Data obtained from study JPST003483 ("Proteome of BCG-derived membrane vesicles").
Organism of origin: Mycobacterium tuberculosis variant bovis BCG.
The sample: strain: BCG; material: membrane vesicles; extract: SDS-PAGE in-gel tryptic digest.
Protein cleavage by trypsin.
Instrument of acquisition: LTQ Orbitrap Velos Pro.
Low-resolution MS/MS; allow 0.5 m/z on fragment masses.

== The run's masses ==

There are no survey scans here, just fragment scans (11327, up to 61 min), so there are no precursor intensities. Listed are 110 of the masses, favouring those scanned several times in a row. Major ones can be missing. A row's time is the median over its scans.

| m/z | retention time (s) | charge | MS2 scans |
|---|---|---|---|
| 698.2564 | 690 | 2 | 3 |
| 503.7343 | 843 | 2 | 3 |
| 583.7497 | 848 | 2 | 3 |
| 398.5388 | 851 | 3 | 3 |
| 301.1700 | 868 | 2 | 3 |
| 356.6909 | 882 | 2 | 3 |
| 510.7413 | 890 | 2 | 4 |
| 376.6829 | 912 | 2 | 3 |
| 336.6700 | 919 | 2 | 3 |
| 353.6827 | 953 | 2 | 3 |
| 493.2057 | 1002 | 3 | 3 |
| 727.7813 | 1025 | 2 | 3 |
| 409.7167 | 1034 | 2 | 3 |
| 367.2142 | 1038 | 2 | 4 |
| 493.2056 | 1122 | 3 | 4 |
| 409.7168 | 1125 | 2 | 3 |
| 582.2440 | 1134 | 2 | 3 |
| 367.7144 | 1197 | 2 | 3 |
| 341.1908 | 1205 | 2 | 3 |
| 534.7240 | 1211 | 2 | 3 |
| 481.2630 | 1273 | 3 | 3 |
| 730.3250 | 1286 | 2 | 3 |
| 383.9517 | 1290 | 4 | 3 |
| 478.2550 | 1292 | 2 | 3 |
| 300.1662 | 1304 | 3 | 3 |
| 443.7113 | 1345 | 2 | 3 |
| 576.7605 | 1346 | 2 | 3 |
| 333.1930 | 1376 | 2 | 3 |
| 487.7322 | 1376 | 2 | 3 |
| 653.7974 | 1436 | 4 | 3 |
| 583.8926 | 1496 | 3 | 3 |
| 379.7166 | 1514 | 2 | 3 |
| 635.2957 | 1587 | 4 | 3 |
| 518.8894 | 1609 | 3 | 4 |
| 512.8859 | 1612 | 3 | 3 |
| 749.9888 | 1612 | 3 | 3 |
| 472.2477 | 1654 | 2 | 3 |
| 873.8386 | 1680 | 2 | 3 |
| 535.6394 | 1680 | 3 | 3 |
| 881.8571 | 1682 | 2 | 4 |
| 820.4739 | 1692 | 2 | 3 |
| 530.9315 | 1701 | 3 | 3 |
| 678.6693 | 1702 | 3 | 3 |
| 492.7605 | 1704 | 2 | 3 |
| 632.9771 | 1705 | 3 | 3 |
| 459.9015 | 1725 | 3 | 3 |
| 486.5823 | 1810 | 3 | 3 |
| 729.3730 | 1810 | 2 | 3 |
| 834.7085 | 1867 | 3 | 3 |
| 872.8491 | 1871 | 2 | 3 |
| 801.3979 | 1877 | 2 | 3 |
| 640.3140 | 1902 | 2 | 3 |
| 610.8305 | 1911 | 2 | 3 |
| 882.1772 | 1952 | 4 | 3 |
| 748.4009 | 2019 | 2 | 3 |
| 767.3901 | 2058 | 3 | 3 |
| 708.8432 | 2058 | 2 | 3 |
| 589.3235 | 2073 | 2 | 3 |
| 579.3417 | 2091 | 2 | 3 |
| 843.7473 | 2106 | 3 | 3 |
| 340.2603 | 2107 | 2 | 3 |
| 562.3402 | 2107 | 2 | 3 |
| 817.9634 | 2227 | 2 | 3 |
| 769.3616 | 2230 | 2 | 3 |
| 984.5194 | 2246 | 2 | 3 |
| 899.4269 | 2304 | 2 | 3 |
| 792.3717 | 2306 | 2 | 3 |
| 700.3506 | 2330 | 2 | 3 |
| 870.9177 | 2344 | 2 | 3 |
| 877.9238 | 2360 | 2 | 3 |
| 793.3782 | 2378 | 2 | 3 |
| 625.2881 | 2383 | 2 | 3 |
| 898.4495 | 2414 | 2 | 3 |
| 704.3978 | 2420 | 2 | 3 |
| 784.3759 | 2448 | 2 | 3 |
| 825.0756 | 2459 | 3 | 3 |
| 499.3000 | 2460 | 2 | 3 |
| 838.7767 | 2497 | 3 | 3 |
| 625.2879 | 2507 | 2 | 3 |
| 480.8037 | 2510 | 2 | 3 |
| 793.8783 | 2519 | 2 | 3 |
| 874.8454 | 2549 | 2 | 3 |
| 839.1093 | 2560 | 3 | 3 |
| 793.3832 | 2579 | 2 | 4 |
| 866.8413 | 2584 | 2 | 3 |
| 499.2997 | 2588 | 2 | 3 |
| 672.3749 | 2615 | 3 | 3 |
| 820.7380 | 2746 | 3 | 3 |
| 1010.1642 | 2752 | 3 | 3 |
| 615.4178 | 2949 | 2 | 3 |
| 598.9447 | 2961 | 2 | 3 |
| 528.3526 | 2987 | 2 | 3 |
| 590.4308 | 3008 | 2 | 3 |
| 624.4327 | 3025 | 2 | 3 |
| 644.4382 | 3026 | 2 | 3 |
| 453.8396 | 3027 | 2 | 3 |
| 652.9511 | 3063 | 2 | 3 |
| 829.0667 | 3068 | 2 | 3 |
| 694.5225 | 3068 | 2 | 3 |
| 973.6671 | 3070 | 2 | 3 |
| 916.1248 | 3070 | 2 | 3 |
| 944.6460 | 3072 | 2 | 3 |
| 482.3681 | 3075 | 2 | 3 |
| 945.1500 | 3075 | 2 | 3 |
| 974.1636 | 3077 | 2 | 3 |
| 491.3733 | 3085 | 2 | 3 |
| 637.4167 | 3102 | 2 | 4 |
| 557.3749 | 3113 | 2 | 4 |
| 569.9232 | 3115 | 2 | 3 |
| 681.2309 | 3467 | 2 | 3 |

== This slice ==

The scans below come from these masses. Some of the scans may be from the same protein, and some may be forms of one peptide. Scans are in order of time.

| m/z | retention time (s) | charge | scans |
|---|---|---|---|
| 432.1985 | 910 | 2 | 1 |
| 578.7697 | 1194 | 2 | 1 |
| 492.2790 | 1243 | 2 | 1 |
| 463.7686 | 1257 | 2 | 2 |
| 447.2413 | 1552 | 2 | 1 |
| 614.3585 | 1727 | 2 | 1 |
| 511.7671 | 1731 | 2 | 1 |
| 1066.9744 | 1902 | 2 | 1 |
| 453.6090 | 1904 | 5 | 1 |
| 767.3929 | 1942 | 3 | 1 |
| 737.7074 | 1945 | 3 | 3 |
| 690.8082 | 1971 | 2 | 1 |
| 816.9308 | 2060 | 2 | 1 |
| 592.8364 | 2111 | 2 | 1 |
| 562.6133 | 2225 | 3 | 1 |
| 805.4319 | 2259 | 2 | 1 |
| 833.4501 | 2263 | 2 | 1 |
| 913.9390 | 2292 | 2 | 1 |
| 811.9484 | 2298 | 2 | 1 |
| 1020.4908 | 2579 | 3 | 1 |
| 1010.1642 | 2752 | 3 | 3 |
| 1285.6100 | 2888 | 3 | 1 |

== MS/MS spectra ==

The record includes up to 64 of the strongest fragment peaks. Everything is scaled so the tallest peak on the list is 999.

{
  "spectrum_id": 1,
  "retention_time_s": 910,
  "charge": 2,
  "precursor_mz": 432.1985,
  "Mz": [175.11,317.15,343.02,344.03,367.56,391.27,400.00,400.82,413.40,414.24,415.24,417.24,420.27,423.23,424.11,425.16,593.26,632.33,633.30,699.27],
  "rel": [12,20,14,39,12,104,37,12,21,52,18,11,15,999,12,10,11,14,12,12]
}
Candidates, best first: no reliable match

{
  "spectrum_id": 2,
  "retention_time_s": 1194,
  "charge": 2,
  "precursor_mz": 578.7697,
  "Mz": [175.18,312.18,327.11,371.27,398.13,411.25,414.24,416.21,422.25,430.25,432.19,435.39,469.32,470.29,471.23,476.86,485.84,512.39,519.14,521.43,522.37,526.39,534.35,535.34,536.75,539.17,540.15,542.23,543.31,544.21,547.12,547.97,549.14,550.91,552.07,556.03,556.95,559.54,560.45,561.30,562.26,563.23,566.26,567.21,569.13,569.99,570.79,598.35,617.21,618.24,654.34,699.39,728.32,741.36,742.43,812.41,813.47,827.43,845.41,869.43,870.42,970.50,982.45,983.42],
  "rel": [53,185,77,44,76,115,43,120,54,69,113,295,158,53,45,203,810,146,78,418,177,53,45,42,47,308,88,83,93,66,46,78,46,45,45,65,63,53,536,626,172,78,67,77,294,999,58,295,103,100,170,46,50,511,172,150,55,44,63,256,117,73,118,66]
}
Candidates, best first:
1. DATGASDQVHR	99%
Source protein: Probable cytosol aminopeptidase (pepA, P9WHT3)
Peak labels:
| m/z | ion |
|---|---|
| 175.18 | y1 |
| 312.18 | y2 |
| 327.11 | b4-H2O |
| 371.27 | y6(2+) |
| 398.13 | b5-H2O |
| 411.25 | y3 |
| 416.21 | b5 |
| 435.39 | y8(2+) |
| 476.86 | y9-H2O(2+) |
| 485.84 | y9(2+) |
| 512.39 | y10-H2O(2+) |
| 521.43 | y10(2+) |
| 539.17 | y4 |
| 540.15 | y4+i |
| 569.99 | precursor-H2O(2+) |
| 654.34 | y5 |
| 728.32 | b8-H2O |
| 741.36 | y6 |
| 742.43 | y6+i |
| 812.41 | y7 |
| 813.47 | y7+i |
| 827.43 | b9-H2O |
| 845.41 | b9 |
| 869.43 | y8 |
| 870.42 | y8+i |
| 970.50 | y9 |
| 982.45 | b10 |
| 983.42 | b10+i |

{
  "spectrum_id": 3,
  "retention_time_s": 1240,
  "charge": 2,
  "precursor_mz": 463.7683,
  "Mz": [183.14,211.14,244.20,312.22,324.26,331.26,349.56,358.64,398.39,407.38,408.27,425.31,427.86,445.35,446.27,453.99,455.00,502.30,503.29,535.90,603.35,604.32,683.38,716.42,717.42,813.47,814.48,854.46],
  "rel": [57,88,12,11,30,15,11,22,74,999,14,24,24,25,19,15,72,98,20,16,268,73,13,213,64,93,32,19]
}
Candidates, best first:
1. IPITGSNPK	99%
Source protein: Glutamine synthetase (glnA1, P9WN39)
Peak labels:
| m/z | ion |
|---|---|
| 183.14 | a2 |
| 211.14 | b2 |
| 244.20 | y2 |
| 324.26 | b3 |
| 358.64 | y7(2+) |
| 398.39 | y8-H2O(2+) |
| 407.38 | y8(2+) |
| 425.31 | b4 |
| 445.35 | y4 |
| 455.00 | precursor-H2O(2+) |
| 502.30 | y5 |
| 503.29 | y5+i |
| 603.35 | y6 |
| 604.32 | y6+i |
| 683.38 | b7 |
| 716.42 | y7 |
| 717.42 | y7+i |
| 813.47 | y8 |
| 814.48 | y8+i |

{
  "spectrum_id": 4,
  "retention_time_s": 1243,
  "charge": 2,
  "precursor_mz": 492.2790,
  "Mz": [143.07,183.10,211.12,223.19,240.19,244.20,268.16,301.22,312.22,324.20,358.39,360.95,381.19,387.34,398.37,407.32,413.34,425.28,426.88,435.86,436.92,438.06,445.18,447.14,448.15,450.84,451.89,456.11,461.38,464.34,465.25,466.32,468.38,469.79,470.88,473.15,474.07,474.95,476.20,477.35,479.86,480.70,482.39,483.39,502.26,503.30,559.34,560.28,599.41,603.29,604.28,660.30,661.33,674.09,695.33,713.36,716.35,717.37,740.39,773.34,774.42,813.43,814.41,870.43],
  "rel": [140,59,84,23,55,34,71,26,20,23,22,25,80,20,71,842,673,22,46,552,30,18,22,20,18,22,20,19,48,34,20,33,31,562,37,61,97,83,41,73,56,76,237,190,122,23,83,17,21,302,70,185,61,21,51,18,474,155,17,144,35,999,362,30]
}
Candidates, best first: none found

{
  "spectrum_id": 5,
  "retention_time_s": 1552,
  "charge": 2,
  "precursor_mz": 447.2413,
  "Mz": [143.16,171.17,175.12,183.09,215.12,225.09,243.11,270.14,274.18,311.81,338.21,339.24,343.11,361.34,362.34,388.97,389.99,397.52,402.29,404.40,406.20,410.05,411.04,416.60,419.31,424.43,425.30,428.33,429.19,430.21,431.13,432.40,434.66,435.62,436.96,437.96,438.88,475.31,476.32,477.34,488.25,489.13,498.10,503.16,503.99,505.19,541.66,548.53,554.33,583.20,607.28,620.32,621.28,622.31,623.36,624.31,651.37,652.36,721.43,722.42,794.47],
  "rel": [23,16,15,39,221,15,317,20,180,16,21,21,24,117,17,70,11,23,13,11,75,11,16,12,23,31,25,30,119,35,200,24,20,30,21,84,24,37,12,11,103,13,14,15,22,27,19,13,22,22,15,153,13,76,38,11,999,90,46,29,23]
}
Candidates, best first:
1. VE(me)YVDVR	90%
Source protein: Glutamine synthetase (glnA1, P9WN39)
Peak labels:
| m/z | ion |
|---|---|
| 215.12 | a2 |
| 243.11 | b2 |
| 274.18 | y2 |
| 406.20 | b3 |
| 488.25 | y4 |
| 489.13 | y4+i |
| 505.19 | b4 |
| 620.32 | b5 |
| 621.28 | b5+i |
| 651.37 | y5 |
| 652.36 | y5+i |
| 794.47 | y6 |

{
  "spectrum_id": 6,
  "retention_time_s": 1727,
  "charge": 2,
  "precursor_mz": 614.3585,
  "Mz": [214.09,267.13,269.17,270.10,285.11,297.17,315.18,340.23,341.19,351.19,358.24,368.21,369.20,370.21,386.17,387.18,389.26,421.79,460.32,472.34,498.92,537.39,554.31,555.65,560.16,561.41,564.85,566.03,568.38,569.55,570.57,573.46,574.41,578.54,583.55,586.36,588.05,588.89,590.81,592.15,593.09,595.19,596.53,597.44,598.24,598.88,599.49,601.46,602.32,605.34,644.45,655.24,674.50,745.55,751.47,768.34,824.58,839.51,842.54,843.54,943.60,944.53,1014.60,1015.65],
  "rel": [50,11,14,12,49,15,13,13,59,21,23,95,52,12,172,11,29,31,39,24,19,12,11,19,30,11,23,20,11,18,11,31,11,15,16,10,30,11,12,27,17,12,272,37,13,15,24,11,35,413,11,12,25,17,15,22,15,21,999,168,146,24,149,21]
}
Candidates, best first:
1. VNATPATLATLR	99%
Source protein: Holliday junction branch migration complex subunit RuvA (ruvA, P9WGW3)
Peak labels:
| m/z | ion |
|---|---|
| 214.09 | b2 |
| 285.11 | b3 |
| 358.24 | a4 |
| 368.21 | b4-H2O |
| 386.17 | b4 |
| 387.18 | b4+i |
| 389.26 | y3 |
| 421.79 | y8(2+) |
| 460.32 | y4 |
| 472.34 | y9(2+) |
| 564.85 | y11(2+) |
| 573.46 | y5 |
| 574.41 | y5+i |
| 605.34 | precursor-H2O(2+) |
| 674.50 | y6 |
| 768.34 | b8 |
| 839.51 | b9 |
| 842.54 | y8 |
| 843.54 | y8+i |
| 943.60 | y9 |
| 944.53 | y9+i |
| 1014.60 | y10 |
| 1015.65 | y10+i |

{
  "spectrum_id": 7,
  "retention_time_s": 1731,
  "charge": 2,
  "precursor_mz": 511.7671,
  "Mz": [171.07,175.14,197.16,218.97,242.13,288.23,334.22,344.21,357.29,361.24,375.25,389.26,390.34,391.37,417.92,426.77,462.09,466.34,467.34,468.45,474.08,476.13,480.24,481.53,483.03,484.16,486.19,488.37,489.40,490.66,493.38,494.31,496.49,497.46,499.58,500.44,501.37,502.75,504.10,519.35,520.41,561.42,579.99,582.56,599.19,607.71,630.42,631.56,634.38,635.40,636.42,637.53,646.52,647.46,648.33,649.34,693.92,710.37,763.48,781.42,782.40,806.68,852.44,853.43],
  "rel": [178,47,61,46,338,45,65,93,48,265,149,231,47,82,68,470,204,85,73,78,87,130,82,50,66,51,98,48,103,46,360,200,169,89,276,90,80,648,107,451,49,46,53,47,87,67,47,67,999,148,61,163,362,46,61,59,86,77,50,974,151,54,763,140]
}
Candidates, best first:
1. GLAFDGSSIR	99%
Source protein: Glutamine synthetase (glnA1, P9WN39)
Peak labels:
| m/z | ion |
|---|---|
| 171.07 | b2 |
| 175.14 | y1 |
| 242.13 | b3 |
| 288.23 | y2 |
| 357.29 | y3-H2O |
| 361.24 | a4 |
| 375.25 | y3 |
| 389.26 | b4 |
| 390.34 | b4+i |
| 391.37 | y7(2+) |
| 426.77 | y8(2+) |
| 486.19 | b5-H2O |
| 502.75 | precursor-H2O(2+) |
| 519.35 | y5 |
| 520.41 | y5+i |
| 561.42 | b6 |
| 630.42 | b7-H2O |
| 634.38 | y6 |
| 635.40 | y6+i |
| 648.33 | b7 |
| 763.48 | y7-H2O |
| 781.42 | y7 |
| 782.40 | y7+i |
| 852.44 | y8 |
| 853.43 | y8+i |

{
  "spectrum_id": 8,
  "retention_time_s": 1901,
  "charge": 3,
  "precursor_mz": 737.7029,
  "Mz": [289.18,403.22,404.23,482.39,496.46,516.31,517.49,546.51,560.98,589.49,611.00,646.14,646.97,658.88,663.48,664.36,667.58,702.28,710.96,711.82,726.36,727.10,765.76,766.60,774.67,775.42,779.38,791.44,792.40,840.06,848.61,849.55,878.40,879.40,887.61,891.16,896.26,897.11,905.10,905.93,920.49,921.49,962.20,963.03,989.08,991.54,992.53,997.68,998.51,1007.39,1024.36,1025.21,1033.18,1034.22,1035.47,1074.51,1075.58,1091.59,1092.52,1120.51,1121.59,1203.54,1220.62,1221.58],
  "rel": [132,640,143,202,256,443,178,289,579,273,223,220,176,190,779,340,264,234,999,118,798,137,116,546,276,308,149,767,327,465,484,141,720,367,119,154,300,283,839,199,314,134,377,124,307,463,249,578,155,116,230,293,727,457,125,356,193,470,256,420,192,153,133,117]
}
Candidates, best first:
1. LGEHNIDVLEGNEQFINAAK	99%
Source protein: Trypsin (P00761, Sus scrofa), a common contaminant
Peak labels:
| m/z | ion |
|---|---|
| 289.18 | y3 |
| 403.22 | y4 |
| 404.23 | y4+i |
| 496.46 | b9(2+) |
| 516.31 | y5 |
| 517.49 | y5+i |
| 546.51 | y10(2+) |
| 560.98 | b10(2+) |
| 589.49 | b11(2+) |
| 611.00 | y11(2+) |
| 663.48 | y6 |
| 667.58 | y12(2+) |
| 702.28 | b13-NH3(2+) or b13-H2O(2+) |
| 710.96 | b13(2+) |
| 774.67 | y14(2+) or b14(2+) |
| 779.38 | b7 |
| 791.44 | y7 |
| 792.40 | y7+i |
| 848.61 | b15(2+) |
| 878.40 | b8 |
| 879.40 | b8+i |
| 905.10 | b16(2+) |
| 920.49 | y8 |
| 921.49 | y8+i |
| 962.20 | b17(2+) |
| 991.54 | b9 |
| 992.53 | b9+i |
| 997.68 | b18(2+) |
| 1033.18 | b19(2+) |
| 1091.59 | y10 |
| 1092.52 | y10+i |
| 1120.51 | b10 |
| 1121.59 | b10+i |
| 1203.54 | y11-NH3 |
| 1220.62 | y11 |
| 1221.58 | y11+i |

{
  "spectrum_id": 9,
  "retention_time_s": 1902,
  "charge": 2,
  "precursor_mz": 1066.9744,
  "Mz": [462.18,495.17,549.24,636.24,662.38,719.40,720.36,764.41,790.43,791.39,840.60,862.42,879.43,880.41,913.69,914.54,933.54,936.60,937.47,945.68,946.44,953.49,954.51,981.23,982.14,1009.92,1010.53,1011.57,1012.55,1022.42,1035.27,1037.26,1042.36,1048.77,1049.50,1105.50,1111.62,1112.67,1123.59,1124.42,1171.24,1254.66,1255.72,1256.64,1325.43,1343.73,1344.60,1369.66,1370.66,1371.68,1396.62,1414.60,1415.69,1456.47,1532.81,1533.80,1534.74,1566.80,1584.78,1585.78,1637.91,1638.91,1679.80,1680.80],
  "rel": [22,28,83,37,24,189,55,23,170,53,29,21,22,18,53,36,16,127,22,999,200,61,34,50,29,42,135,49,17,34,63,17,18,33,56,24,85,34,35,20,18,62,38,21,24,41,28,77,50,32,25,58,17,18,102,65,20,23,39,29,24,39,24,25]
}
Candidates, best first:
1. DGAPLM(ox)YDE(me)TGYAGLSDTAR	90%
Source protein: Glutamine synthetase (glnA1, P9WN39)
Peak labels:
| m/z | ion |
|---|---|
| 462.18 | y4 |
| 549.24 | y5 |
| 662.38 | y6 |
| 719.40 | y7 |
| 720.36 | y7+i |
| 764.41 | b7 |
| 790.43 | y8 |
| 791.39 | y8+i |
| 879.43 | b8 |
| 936.60 | y17-H2O(2+) or y9-NH3 |
| 945.68 | y17(2+) |
| 953.49 | y9 |
| 954.51 | y9+i |
| 1010.53 | y10 |
| 1011.57 | y10+i |
| 1022.42 | b9 |
| 1105.50 | b10-H2O |
| 1111.62 | y11 |
| 1112.67 | y11+i |
| 1123.59 | b10 |
| 1124.42 | b10+i |
| 1254.66 | y12 |
| 1255.72 | y12+i |
| 1343.73 | b12 |
| 1344.60 | b12+i |
| 1369.66 | y13 |
| 1370.66 | y13+i |
| 1396.62 | b13-H2O |
| 1414.60 | b13 |
| 1415.69 | b13+i |
| 1532.81 | y14 |
| 1533.80 | y14+i |
| 1566.80 | b15-H2O |
| 1584.78 | b15 |
| 1585.78 | b15+i |
| 1679.80 | y15 |
| 1680.80 | y15+i |

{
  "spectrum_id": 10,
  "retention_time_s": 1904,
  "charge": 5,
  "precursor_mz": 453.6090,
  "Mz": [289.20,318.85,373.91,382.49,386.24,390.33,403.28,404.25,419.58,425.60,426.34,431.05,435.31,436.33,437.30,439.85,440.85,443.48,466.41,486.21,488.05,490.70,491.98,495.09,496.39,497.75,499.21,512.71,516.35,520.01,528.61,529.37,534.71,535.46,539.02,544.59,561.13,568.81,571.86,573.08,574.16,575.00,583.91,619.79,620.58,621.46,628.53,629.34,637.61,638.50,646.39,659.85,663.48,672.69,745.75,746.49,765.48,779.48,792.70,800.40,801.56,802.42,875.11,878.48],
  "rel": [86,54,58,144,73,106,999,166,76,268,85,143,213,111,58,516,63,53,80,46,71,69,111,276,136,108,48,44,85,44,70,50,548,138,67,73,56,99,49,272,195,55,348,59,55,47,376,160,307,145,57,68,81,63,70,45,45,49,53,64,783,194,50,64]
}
Compared with scan 8, this peptide measures about 52.92 Da heavier. The peaks in common include scan 8's b7, b8, b9(2+), y3, y4, y5 and y6. Moved by the same mass, divided by the ion's charge: scan 8's y10(2+) to 573.08.
Candidates, best first:
1. LGEHNIDVLEGNEQFINAAK and an iron(III) ion in place of three protons (+52.911 Da), position not fixed by the fragments	90%
Source protein: Trypsin (P00761, Sus scrofa), a common contaminant
Peak labels:
| m/z | ion |
|---|---|
| 289.20 | y3 |
| 386.24 | y4-NH3 |
| 390.33 | b7(2+) |
| 403.28 | y4 |
| 404.25 | y4+i |
| 439.85 | b8(2+) |
| 496.39 | b9(2+) |
| 516.35 | y5 |
| 573.08 | y10(2+) |
| 637.61 | y11(2+) or b12-H2O(2+) |
| 663.48 | y6 |
| 779.48 | b7 |
| 801.56 | b14(2+) |
| 878.48 | b8 |

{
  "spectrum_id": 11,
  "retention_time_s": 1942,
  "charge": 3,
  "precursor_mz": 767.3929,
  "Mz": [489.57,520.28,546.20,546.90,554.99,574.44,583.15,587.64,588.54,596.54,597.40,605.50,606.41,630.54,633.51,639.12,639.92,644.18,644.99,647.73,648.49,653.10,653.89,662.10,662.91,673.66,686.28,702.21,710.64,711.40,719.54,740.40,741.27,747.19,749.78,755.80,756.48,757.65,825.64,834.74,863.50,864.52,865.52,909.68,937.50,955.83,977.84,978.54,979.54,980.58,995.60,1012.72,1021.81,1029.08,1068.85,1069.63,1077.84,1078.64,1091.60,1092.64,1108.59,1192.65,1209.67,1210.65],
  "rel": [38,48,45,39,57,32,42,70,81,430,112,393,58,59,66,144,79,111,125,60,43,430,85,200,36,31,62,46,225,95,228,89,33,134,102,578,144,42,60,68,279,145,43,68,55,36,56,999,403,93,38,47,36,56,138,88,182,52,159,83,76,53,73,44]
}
Candidates, best first: no reliable match

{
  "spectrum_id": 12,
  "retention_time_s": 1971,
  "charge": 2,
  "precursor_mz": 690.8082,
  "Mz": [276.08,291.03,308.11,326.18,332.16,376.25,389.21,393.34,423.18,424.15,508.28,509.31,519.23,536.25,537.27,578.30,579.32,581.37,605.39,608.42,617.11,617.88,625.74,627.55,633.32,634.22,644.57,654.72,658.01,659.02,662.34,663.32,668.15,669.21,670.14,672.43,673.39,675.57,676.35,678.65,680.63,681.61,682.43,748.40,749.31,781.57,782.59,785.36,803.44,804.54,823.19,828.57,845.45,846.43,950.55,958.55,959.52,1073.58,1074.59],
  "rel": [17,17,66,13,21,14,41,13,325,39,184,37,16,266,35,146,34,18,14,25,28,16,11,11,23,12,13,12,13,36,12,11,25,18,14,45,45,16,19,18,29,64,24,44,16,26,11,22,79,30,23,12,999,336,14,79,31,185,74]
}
Candidates, best first:
1. FC(cam)DLPGIM(ox)QHF	99%
Source protein: Glutamine synthetase (glnA1, P9WN39)
Peak labels:
| m/z | ion |
|---|---|
| 308.11 | b2 |
| 423.18 | b3 |
| 424.15 | b3+i |
| 508.28 | a4 |
| 536.25 | b4 |
| 578.30 | y4 |
| 579.32 | y4+i |
| 633.32 | b5 |
| 634.22 | b5+i |
| 672.43 | b6-H2O |
| 748.40 | y6 |
| 749.31 | y6+i |
| 785.36 | b7-H2O |
| 803.44 | b7 |
| 804.54 | b7+i |
| 845.45 | y7 |
| 846.43 | y7+i |
| 958.55 | y8 |
| 959.52 | y8+i |
| 1073.58 | y9 |
| 1074.59 | y9+i |

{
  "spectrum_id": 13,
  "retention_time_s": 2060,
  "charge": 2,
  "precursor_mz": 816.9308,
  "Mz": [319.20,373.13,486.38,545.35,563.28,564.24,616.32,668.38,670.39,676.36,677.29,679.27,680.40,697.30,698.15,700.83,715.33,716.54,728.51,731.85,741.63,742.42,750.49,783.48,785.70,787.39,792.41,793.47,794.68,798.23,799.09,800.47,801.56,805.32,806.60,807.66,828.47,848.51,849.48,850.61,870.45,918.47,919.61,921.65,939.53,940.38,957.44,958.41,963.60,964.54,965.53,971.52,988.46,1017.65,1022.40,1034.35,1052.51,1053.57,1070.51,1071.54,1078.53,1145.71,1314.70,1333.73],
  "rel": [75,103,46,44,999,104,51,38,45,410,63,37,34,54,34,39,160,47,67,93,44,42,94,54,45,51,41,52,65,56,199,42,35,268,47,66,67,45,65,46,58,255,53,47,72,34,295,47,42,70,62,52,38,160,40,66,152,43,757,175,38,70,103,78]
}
Candidates, best first:
1. VAESTQVLELPFKGD	99%
Source protein: Antithrombin-III (SERPINC1, P41361, Bos taurus), a common contaminant
Peak labels:
| m/z | ion |
|---|---|
| 319.20 | y3 |
| 545.35 | y5-H2O |
| 563.28 | y5 |
| 564.24 | y5+i |
| 616.32 | b6 |
| 676.36 | y6 |
| 677.29 | y6+i |
| 697.30 | b7-H2O |
| 715.33 | b7 |
| 731.85 | y13(2+) |
| 750.49 | b14(2+) |
| 787.39 | y7-H2O |
| 800.47 | a8 |
| 805.32 | y7 |
| 828.47 | b8 |
| 918.47 | y8 |
| 919.61 | y8+i |
| 939.53 | b9-H2O |
| 957.44 | b9 |
| 958.41 | b9+i |
| 1017.65 | y9 |
| 1052.51 | b10-H2O |
| 1070.51 | b10 |
| 1071.54 | b10+i |
| 1145.71 | y10 |
| 1314.70 | b12 |
| 1333.73 | y12 |

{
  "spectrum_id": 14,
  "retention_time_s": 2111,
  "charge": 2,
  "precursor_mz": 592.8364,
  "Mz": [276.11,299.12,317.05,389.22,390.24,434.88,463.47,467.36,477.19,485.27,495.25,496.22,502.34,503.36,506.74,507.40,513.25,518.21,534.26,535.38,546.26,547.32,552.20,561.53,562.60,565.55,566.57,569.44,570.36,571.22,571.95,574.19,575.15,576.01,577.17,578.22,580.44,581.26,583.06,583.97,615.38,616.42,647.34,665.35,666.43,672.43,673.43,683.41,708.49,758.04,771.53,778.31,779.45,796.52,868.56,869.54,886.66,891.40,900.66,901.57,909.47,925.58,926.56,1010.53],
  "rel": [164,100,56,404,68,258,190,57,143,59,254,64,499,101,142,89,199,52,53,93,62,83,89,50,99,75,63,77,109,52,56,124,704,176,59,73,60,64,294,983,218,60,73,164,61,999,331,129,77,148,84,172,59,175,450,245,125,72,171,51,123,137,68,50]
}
Candidates, best first:
1. N(deam)GSGPVGLILTR	99%
Source protein: Transketolase (tkt, P9WG24)
Peak labels:
| m/z | ion |
|---|---|
| 276.11 | y2 |
| 299.12 | b4-H2O |
| 317.05 | b4 |
| 389.22 | y3 |
| 390.24 | y3+i |
| 434.88 | y8(2+) |
| 463.47 | y9(2+) |
| 495.25 | b6-H2O |
| 502.34 | y4 |
| 503.36 | y4+i |
| 506.74 | y10(2+) |
| 513.25 | b6 |
| 535.38 | y11(2+) |
| 552.20 | b7-H2O |
| 570.36 | b7 |
| 571.22 | b7+i |
| 583.97 | precursor-H2O(2+) |
| 615.38 | y5 |
| 616.42 | y5+i |
| 665.35 | b8-H2O |
| 672.43 | y6 |
| 673.43 | y6+i |
| 683.41 | b8 |
| 771.53 | y7 |
| 778.31 | b9-H2O |
| 796.52 | b9 |
| 868.56 | y8 |
| 869.54 | y8+i |
| 891.40 | b10-H2O |
| 909.47 | b10 |
| 925.58 | y9 |
| 926.56 | y9+i |
| 1010.53 | b11 |

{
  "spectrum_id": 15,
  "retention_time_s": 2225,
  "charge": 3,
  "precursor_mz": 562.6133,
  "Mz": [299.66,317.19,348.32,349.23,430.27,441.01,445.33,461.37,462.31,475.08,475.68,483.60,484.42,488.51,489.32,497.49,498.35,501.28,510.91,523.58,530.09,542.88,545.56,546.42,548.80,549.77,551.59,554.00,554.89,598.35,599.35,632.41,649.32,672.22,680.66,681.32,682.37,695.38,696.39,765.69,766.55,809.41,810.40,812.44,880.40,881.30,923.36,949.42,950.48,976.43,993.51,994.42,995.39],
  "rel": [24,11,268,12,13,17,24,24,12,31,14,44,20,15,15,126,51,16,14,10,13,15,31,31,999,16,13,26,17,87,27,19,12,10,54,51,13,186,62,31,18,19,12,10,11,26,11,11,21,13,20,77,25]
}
Candidates, best first: no confident match

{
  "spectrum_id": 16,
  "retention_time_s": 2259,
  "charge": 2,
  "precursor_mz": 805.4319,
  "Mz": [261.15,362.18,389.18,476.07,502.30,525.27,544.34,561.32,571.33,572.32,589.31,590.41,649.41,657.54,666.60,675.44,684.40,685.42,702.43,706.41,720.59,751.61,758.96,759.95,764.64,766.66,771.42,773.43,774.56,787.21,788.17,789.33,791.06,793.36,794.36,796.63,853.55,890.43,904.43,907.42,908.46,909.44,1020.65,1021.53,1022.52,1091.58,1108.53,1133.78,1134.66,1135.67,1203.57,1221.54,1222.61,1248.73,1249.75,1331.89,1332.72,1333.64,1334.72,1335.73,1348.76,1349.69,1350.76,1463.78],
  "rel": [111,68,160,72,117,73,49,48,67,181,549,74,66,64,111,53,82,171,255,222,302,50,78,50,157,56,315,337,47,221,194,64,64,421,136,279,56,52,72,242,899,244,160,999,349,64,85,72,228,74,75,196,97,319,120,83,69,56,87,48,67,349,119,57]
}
Candidates, best first:
1. M(ox)LTNLIN(deam)SGFILEK	98%
Source protein: Glutamine synthetase (glnA1, P9WN39)
Peak labels:
| m/z | ion |
|---|---|
| 261.15 | b2 |
| 362.18 | b3 |
| 389.18 | y3 |
| 476.07 | b4 |
| 502.30 | y4 |
| 561.32 | a5 |
| 571.33 | b5-H2O |
| 572.32 | b5-NH3 |
| 589.31 | b5 |
| 590.41 | b5+i |
| 649.41 | y5 |
| 666.60 | y12-H2O(2+) |
| 675.44 | y12(2+) |
| 684.40 | b6-H2O |
| 685.42 | b6-NH3 |
| 702.43 | b6 |
| 706.41 | y6 |
| 793.36 | y7 |
| 794.36 | y7+i |
| 796.63 | precursor-H2O(2+) |
| 890.43 | y8-H2O |
| 904.43 | b8 |
| 908.46 | y8 |
| 909.44 | y8+i |
| 1021.53 | y9 |
| 1022.52 | y9+i |
| 1091.58 | b10-NH3 |
| 1108.53 | b10 |
| 1134.66 | y10 |
| 1135.67 | y10+i |
| 1203.57 | b11-H2O |
| 1221.54 | b11 |
| 1222.61 | b11+i |
| 1248.73 | y11 |
| 1249.75 | y11+i |
| 1334.72 | b12 |
| 1335.73 | b12+i |
| 1349.69 | y12 |
| 1350.76 | y12+i |
| 1463.78 | b13 |

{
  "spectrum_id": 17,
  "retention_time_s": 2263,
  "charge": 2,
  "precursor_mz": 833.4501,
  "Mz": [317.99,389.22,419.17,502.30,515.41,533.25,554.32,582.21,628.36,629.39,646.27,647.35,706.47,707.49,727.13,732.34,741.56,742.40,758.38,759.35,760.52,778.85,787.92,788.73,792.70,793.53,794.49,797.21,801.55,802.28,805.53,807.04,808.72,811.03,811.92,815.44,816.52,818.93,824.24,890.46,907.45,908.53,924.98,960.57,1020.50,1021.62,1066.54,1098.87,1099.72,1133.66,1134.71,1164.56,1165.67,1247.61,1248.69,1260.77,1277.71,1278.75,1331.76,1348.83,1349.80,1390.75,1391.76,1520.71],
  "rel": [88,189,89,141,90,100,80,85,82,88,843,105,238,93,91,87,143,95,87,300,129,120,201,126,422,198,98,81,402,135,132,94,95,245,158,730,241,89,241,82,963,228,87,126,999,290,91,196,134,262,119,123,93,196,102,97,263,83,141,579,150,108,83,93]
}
Relative to scan 16, this peptide measures about 56.04 Da heavier. Recurring here: that scan's y3, y4 and y6. Moved by the same mass: scan 16's b8 to 960.57, b10 to 1164.56, b11 to 1277.71, b12 to 1390.75.
Candidates, best first:
1. (cam)-M(ox)LTNLINSGFILEK	55%
2. none of these	45%
Source protein: Glutamine synthetase (glnA1, P9WN39), if the peptide is right
Peak labels:
| m/z | ion |
|---|---|
| 317.99 | b2 |
| 389.22 | y3 |
| 419.17 | b3 |
| 502.30 | y4 |
| 533.25 | b4 |
| 628.36 | b5-H2O |
| 646.27 | b5 |
| 647.35 | b5+i |
| 706.47 | y6 |
| 707.49 | y6+i |
| 759.35 | b6 |
| 760.52 | b6+i |
| 890.46 | y8-NH3 |
| 907.45 | y8 |
| 908.53 | y8+i |
| 960.57 | b8 |
| 1020.50 | y9 |
| 1021.62 | y9+i |
| 1133.66 | y10 |
| 1134.71 | y10+i |
| 1164.56 | b10 |
| 1165.67 | b10+i |
| 1247.61 | y11 |
| 1248.69 | y11+i |
| 1277.71 | b11 |
| 1278.75 | b11+i |
| 1348.83 | y12 |
| 1349.80 | y12+i |
| 1390.75 | b12 |
| 1391.76 | b12+i |

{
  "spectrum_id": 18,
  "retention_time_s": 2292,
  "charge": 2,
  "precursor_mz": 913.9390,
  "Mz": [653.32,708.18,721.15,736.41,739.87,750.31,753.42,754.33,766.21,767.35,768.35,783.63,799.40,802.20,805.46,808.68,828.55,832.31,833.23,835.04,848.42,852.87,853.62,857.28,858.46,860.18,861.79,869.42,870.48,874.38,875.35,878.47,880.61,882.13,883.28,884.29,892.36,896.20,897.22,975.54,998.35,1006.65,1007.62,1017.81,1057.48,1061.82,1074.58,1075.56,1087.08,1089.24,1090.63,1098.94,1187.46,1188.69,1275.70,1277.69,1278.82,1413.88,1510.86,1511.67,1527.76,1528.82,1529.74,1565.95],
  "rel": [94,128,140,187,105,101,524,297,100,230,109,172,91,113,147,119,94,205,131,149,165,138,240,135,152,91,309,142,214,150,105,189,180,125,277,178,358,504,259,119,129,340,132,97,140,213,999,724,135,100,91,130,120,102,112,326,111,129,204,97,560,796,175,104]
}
Candidates, best first: no confident match

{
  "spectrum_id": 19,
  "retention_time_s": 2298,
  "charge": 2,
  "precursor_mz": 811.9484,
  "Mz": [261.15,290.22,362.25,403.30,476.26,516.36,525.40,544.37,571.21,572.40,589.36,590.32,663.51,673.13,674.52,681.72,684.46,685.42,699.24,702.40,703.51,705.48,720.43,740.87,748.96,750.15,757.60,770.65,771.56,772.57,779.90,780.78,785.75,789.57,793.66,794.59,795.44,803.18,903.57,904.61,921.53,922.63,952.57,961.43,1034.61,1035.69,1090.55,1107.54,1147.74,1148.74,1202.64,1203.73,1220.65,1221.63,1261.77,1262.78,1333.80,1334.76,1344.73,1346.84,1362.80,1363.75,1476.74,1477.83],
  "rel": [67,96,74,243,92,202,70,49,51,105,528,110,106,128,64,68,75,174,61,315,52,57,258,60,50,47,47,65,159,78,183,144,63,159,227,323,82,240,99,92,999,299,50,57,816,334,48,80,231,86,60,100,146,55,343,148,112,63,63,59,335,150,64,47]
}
Against scan 16, the neutral mass is about 13.03 Da heavier. Recurring here: that scan's b2, b3, b4, b5 and b6. Moved by the same mass: that scan's b13 to 1476.74, y8 to 921.53, y9 to 1034.61, y10 to 1147.74, y11 to 1261.77.
Candidates, best first:
1. M(ox)LTNLINSGFILE(me)K	90%
Source protein: Glutamine synthetase (glnA1, P9WN39)
Peak labels:
| m/z | ion |
|---|---|
| 261.15 | b2 |
| 290.22 | y2 |
| 362.25 | b3 |
| 403.30 | y3 |
| 476.26 | b4 |
| 516.36 | y4 |
| 571.21 | b5-H2O |
| 572.40 | b5-NH3 |
| 589.36 | b5 |
| 590.32 | b5+i |
| 663.51 | y5 |
| 673.13 | y12-H2O(2+) |
| 674.52 | a6 |
| 684.46 | b6-H2O |
| 685.42 | b6-NH3 |
| 702.40 | b6 |
| 720.43 | y6 |
| 789.57 | y7-H2O |
| 803.18 | precursor-H2O(2+) |
| 903.57 | b8 or y8-H2O |
| 921.53 | y8 |
| 922.63 | y8+i |
| 1034.61 | y9 |
| 1035.69 | y9+i |
| 1090.55 | b10-NH3 |
| 1107.54 | b10 |
| 1147.74 | y10 |
| 1148.74 | y10+i |
| 1202.64 | b11-H2O |
| 1203.73 | b11-NH3 |
| 1220.65 | b11 |
| 1221.63 | b11+i |
| 1261.77 | y11 |
| 1262.78 | y11+i |
| 1333.80 | b12 |
| 1334.76 | b12+i |
| 1344.73 | y12-H2O |
| 1362.80 | y12 |
| 1363.75 | y12+i |
| 1476.74 | b13 |
| 1477.83 | b13+i |

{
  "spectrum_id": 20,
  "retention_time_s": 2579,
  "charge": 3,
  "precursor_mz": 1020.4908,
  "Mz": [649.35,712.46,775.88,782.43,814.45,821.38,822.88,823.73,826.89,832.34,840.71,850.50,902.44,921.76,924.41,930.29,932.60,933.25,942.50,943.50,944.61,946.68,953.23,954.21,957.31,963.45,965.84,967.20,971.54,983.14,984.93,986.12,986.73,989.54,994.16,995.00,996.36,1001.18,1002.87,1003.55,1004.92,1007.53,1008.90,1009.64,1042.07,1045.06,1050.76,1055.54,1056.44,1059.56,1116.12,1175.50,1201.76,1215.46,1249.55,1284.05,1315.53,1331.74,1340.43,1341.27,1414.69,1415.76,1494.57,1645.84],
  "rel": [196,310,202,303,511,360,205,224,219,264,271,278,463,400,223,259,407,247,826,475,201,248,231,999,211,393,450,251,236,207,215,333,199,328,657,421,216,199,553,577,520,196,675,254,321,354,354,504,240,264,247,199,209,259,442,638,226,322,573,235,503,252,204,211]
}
Candidates, best first:
1. LEADHEYLTEGGVFTNDLIETW(diox)ISFK	35%
2. none of these	65%
Source protein: Glutamine synthetase (glnA1, P9WN39), if the peptide is right
Peak labels:
| m/z | ion |
|---|---|
| 712.46 | y5 |
| 823.73 | y13(2+) |
| 832.34 | b15(2+) |
| 924.41 | y7-H2O |
| 930.29 | y16(2+) |
| 942.50 | y7 |
| 943.50 | y7+i |
| 946.68 | b17(2+) |
| 971.54 | b8 |
| 983.14 | y25(3+) |
| 1002.87 | b18(2+) |
| 1045.06 | y18(2+) |
| 1055.54 | y8 |
| 1056.44 | y8+i |
| 1059.56 | b19(2+) |
| 1201.76 | b10 |
| 1284.05 | b22(2+) |
| 1315.53 | b12 |
| 1340.43 | b23(2+) |
| 1414.69 | b13 |
| 1415.76 | b13+i |
| 1645.84 | y13 |

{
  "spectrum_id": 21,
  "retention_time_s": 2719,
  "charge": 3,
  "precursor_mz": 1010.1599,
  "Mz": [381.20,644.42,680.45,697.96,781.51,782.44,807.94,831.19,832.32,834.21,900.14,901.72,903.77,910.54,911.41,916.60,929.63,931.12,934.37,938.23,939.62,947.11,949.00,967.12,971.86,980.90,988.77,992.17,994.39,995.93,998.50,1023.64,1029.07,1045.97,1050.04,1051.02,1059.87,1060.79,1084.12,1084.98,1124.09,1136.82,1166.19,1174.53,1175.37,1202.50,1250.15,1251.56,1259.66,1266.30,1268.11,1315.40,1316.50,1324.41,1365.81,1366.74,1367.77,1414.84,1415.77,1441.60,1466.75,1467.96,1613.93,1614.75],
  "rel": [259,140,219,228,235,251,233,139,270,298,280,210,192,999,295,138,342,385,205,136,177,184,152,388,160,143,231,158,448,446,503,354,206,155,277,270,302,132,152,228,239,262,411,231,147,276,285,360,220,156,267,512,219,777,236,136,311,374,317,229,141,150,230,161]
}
Candidates, best first:
1. LEADHEYLTEGGVFTNDLIETWISFK selected as M+1	35%
2. LEADHEYLTEGGVFTN(deam)DLIETWISFK	20%
3. none of these	45%
Source protein: Glutamine synthetase (glnA1, P9WN39), if the peptide is right
Peak labels for the first candidate:
| m/z | ion |
|---|---|
| 381.20 | y3 |
| 680.45 | y5 |
| 781.51 | y6 |
| 832.32 | b15(2+) |
| 910.54 | y7 |
| 911.41 | y7+i |
| 1023.64 | y8 |
| 1029.07 | y18(2+) |
| 1059.87 | b19(2+) |
| 1124.09 | b20(2+) |
| 1136.82 | y9 |
| 1174.53 | b21(2+) |
| 1251.56 | y10 |
| 1315.40 | b23-H2O(2+) or b12 |
| 1324.41 | b23(2+) |
| 1365.81 | y11 |
| 1366.74 | y11+i |
| 1367.77 | b24(2+) |
| 1414.84 | b13 |
| 1415.77 | b13+i |
| 1441.60 | b25(2+) |
| 1466.75 | y12 |
| 1613.93 | y13 |
| 1614.75 | y13+i |

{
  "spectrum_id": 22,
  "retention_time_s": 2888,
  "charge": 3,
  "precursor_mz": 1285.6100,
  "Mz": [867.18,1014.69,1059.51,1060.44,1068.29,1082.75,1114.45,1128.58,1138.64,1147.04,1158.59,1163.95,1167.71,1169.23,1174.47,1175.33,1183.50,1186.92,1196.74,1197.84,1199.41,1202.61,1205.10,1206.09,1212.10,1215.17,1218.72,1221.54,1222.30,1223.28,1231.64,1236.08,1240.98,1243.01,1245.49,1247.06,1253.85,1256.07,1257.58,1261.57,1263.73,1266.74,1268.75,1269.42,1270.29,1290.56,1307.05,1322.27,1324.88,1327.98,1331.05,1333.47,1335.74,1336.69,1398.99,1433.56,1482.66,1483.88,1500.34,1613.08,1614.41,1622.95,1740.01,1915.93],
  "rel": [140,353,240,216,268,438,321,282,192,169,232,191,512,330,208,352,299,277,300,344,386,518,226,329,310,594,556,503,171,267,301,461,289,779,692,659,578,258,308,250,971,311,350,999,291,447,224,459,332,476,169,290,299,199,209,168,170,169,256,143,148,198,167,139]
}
Candidates, best first:
1. (cam)-KAENYLISTGIADTAYFGAEAEFYIFDSVSFDSR	30%
2. none of these	70%
Source protein: Glutamine synthetase (glnA1, P9WN39), if the peptide is right
Peak labels:
| m/z | ion |
|---|---|
| 1059.51 | y9 |
| 1186.92 | b22(2+) |
| 1269.42 | y22(2+) |
| 1335.74 | y11 |
| 1336.69 | y11+i |
| 1398.99 | b25(2+) |
| 1433.56 | b13 |
| 1482.66 | y12 |
| 1622.95 | b29(2+) |
| 1740.01 | b31(2+) |
| 1915.93 | b17 |

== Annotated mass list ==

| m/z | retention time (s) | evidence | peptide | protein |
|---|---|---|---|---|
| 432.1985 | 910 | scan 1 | unknown | - |
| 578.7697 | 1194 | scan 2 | DATGASDQVHR | pepA |
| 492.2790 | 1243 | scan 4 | unknown | - |
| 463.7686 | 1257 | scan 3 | IPITGSNPK | glnA1 |
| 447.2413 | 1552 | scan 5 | VE(me)YVDVR | glnA1 |
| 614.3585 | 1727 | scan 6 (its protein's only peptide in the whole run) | VNATPATLATLR | ruvA (rests on one peptide) |
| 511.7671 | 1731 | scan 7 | GLAFDGSSIR | glnA1 |
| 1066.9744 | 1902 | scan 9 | DGAPLM(ox)YDE(me)TGYAGLSDTAR | glnA1 |
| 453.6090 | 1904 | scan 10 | LGEHNIDVLEGNEQFINAAK + an iron(III) ion in place of three protons (+52.911 Da) (site open) | Trypsin (P00761) of Sus scrofa, a contaminant |
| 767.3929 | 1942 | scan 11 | unknown | - |
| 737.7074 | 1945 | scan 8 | LGEHNIDVLEGNEQFINAAK | Trypsin (P00761) of Sus scrofa, a contaminant |
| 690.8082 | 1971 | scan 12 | FC(cam)DLPGIM(ox)QHF | glnA1 |
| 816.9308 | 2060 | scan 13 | VAESTQVLELPFKGD | SERPINC1 of Bos taurus, a contaminant |
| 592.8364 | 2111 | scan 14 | N(deam)GSGPVGLILTR | tkt |
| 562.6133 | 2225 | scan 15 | unknown | - |
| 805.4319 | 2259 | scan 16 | M(ox)LTNLIN(deam)SGFILEK | glnA1 |
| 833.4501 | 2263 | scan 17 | (cam)-M(ox)LTNLINSGFILEK (uncertain) | glnA1, if the peptide is right |
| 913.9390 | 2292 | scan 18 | unknown | - |
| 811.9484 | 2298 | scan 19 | M(ox)LTNLINSGFILE(me)K | glnA1 |
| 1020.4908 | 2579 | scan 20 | LEADHEYLTEGGVFTNDLIETW(diox)ISFK (only a guess) | glnA1, if the peptide is right |
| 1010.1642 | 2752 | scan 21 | LEADHEYLTEGGVFTNDLIETWISFK selected as M+1 (only a guess) | glnA1, if the peptide is right |
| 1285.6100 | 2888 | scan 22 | (cam)-KAENYLISTGIADTAYFGAEAEFYIFDSVSFDSR (only a guess) | glnA1, if the peptide is right |

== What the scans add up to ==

- Scans 3, 5, 7, 9, 12, 16 and 19: 6 peptides of Glutamine synthetase (glnA1, P9WN39). These scans cover residues 18-35, 50-59, 202-215, 284-303 and 353-361 of its 478 residues. Scans 17, 20, 21 and 22 may belong here too.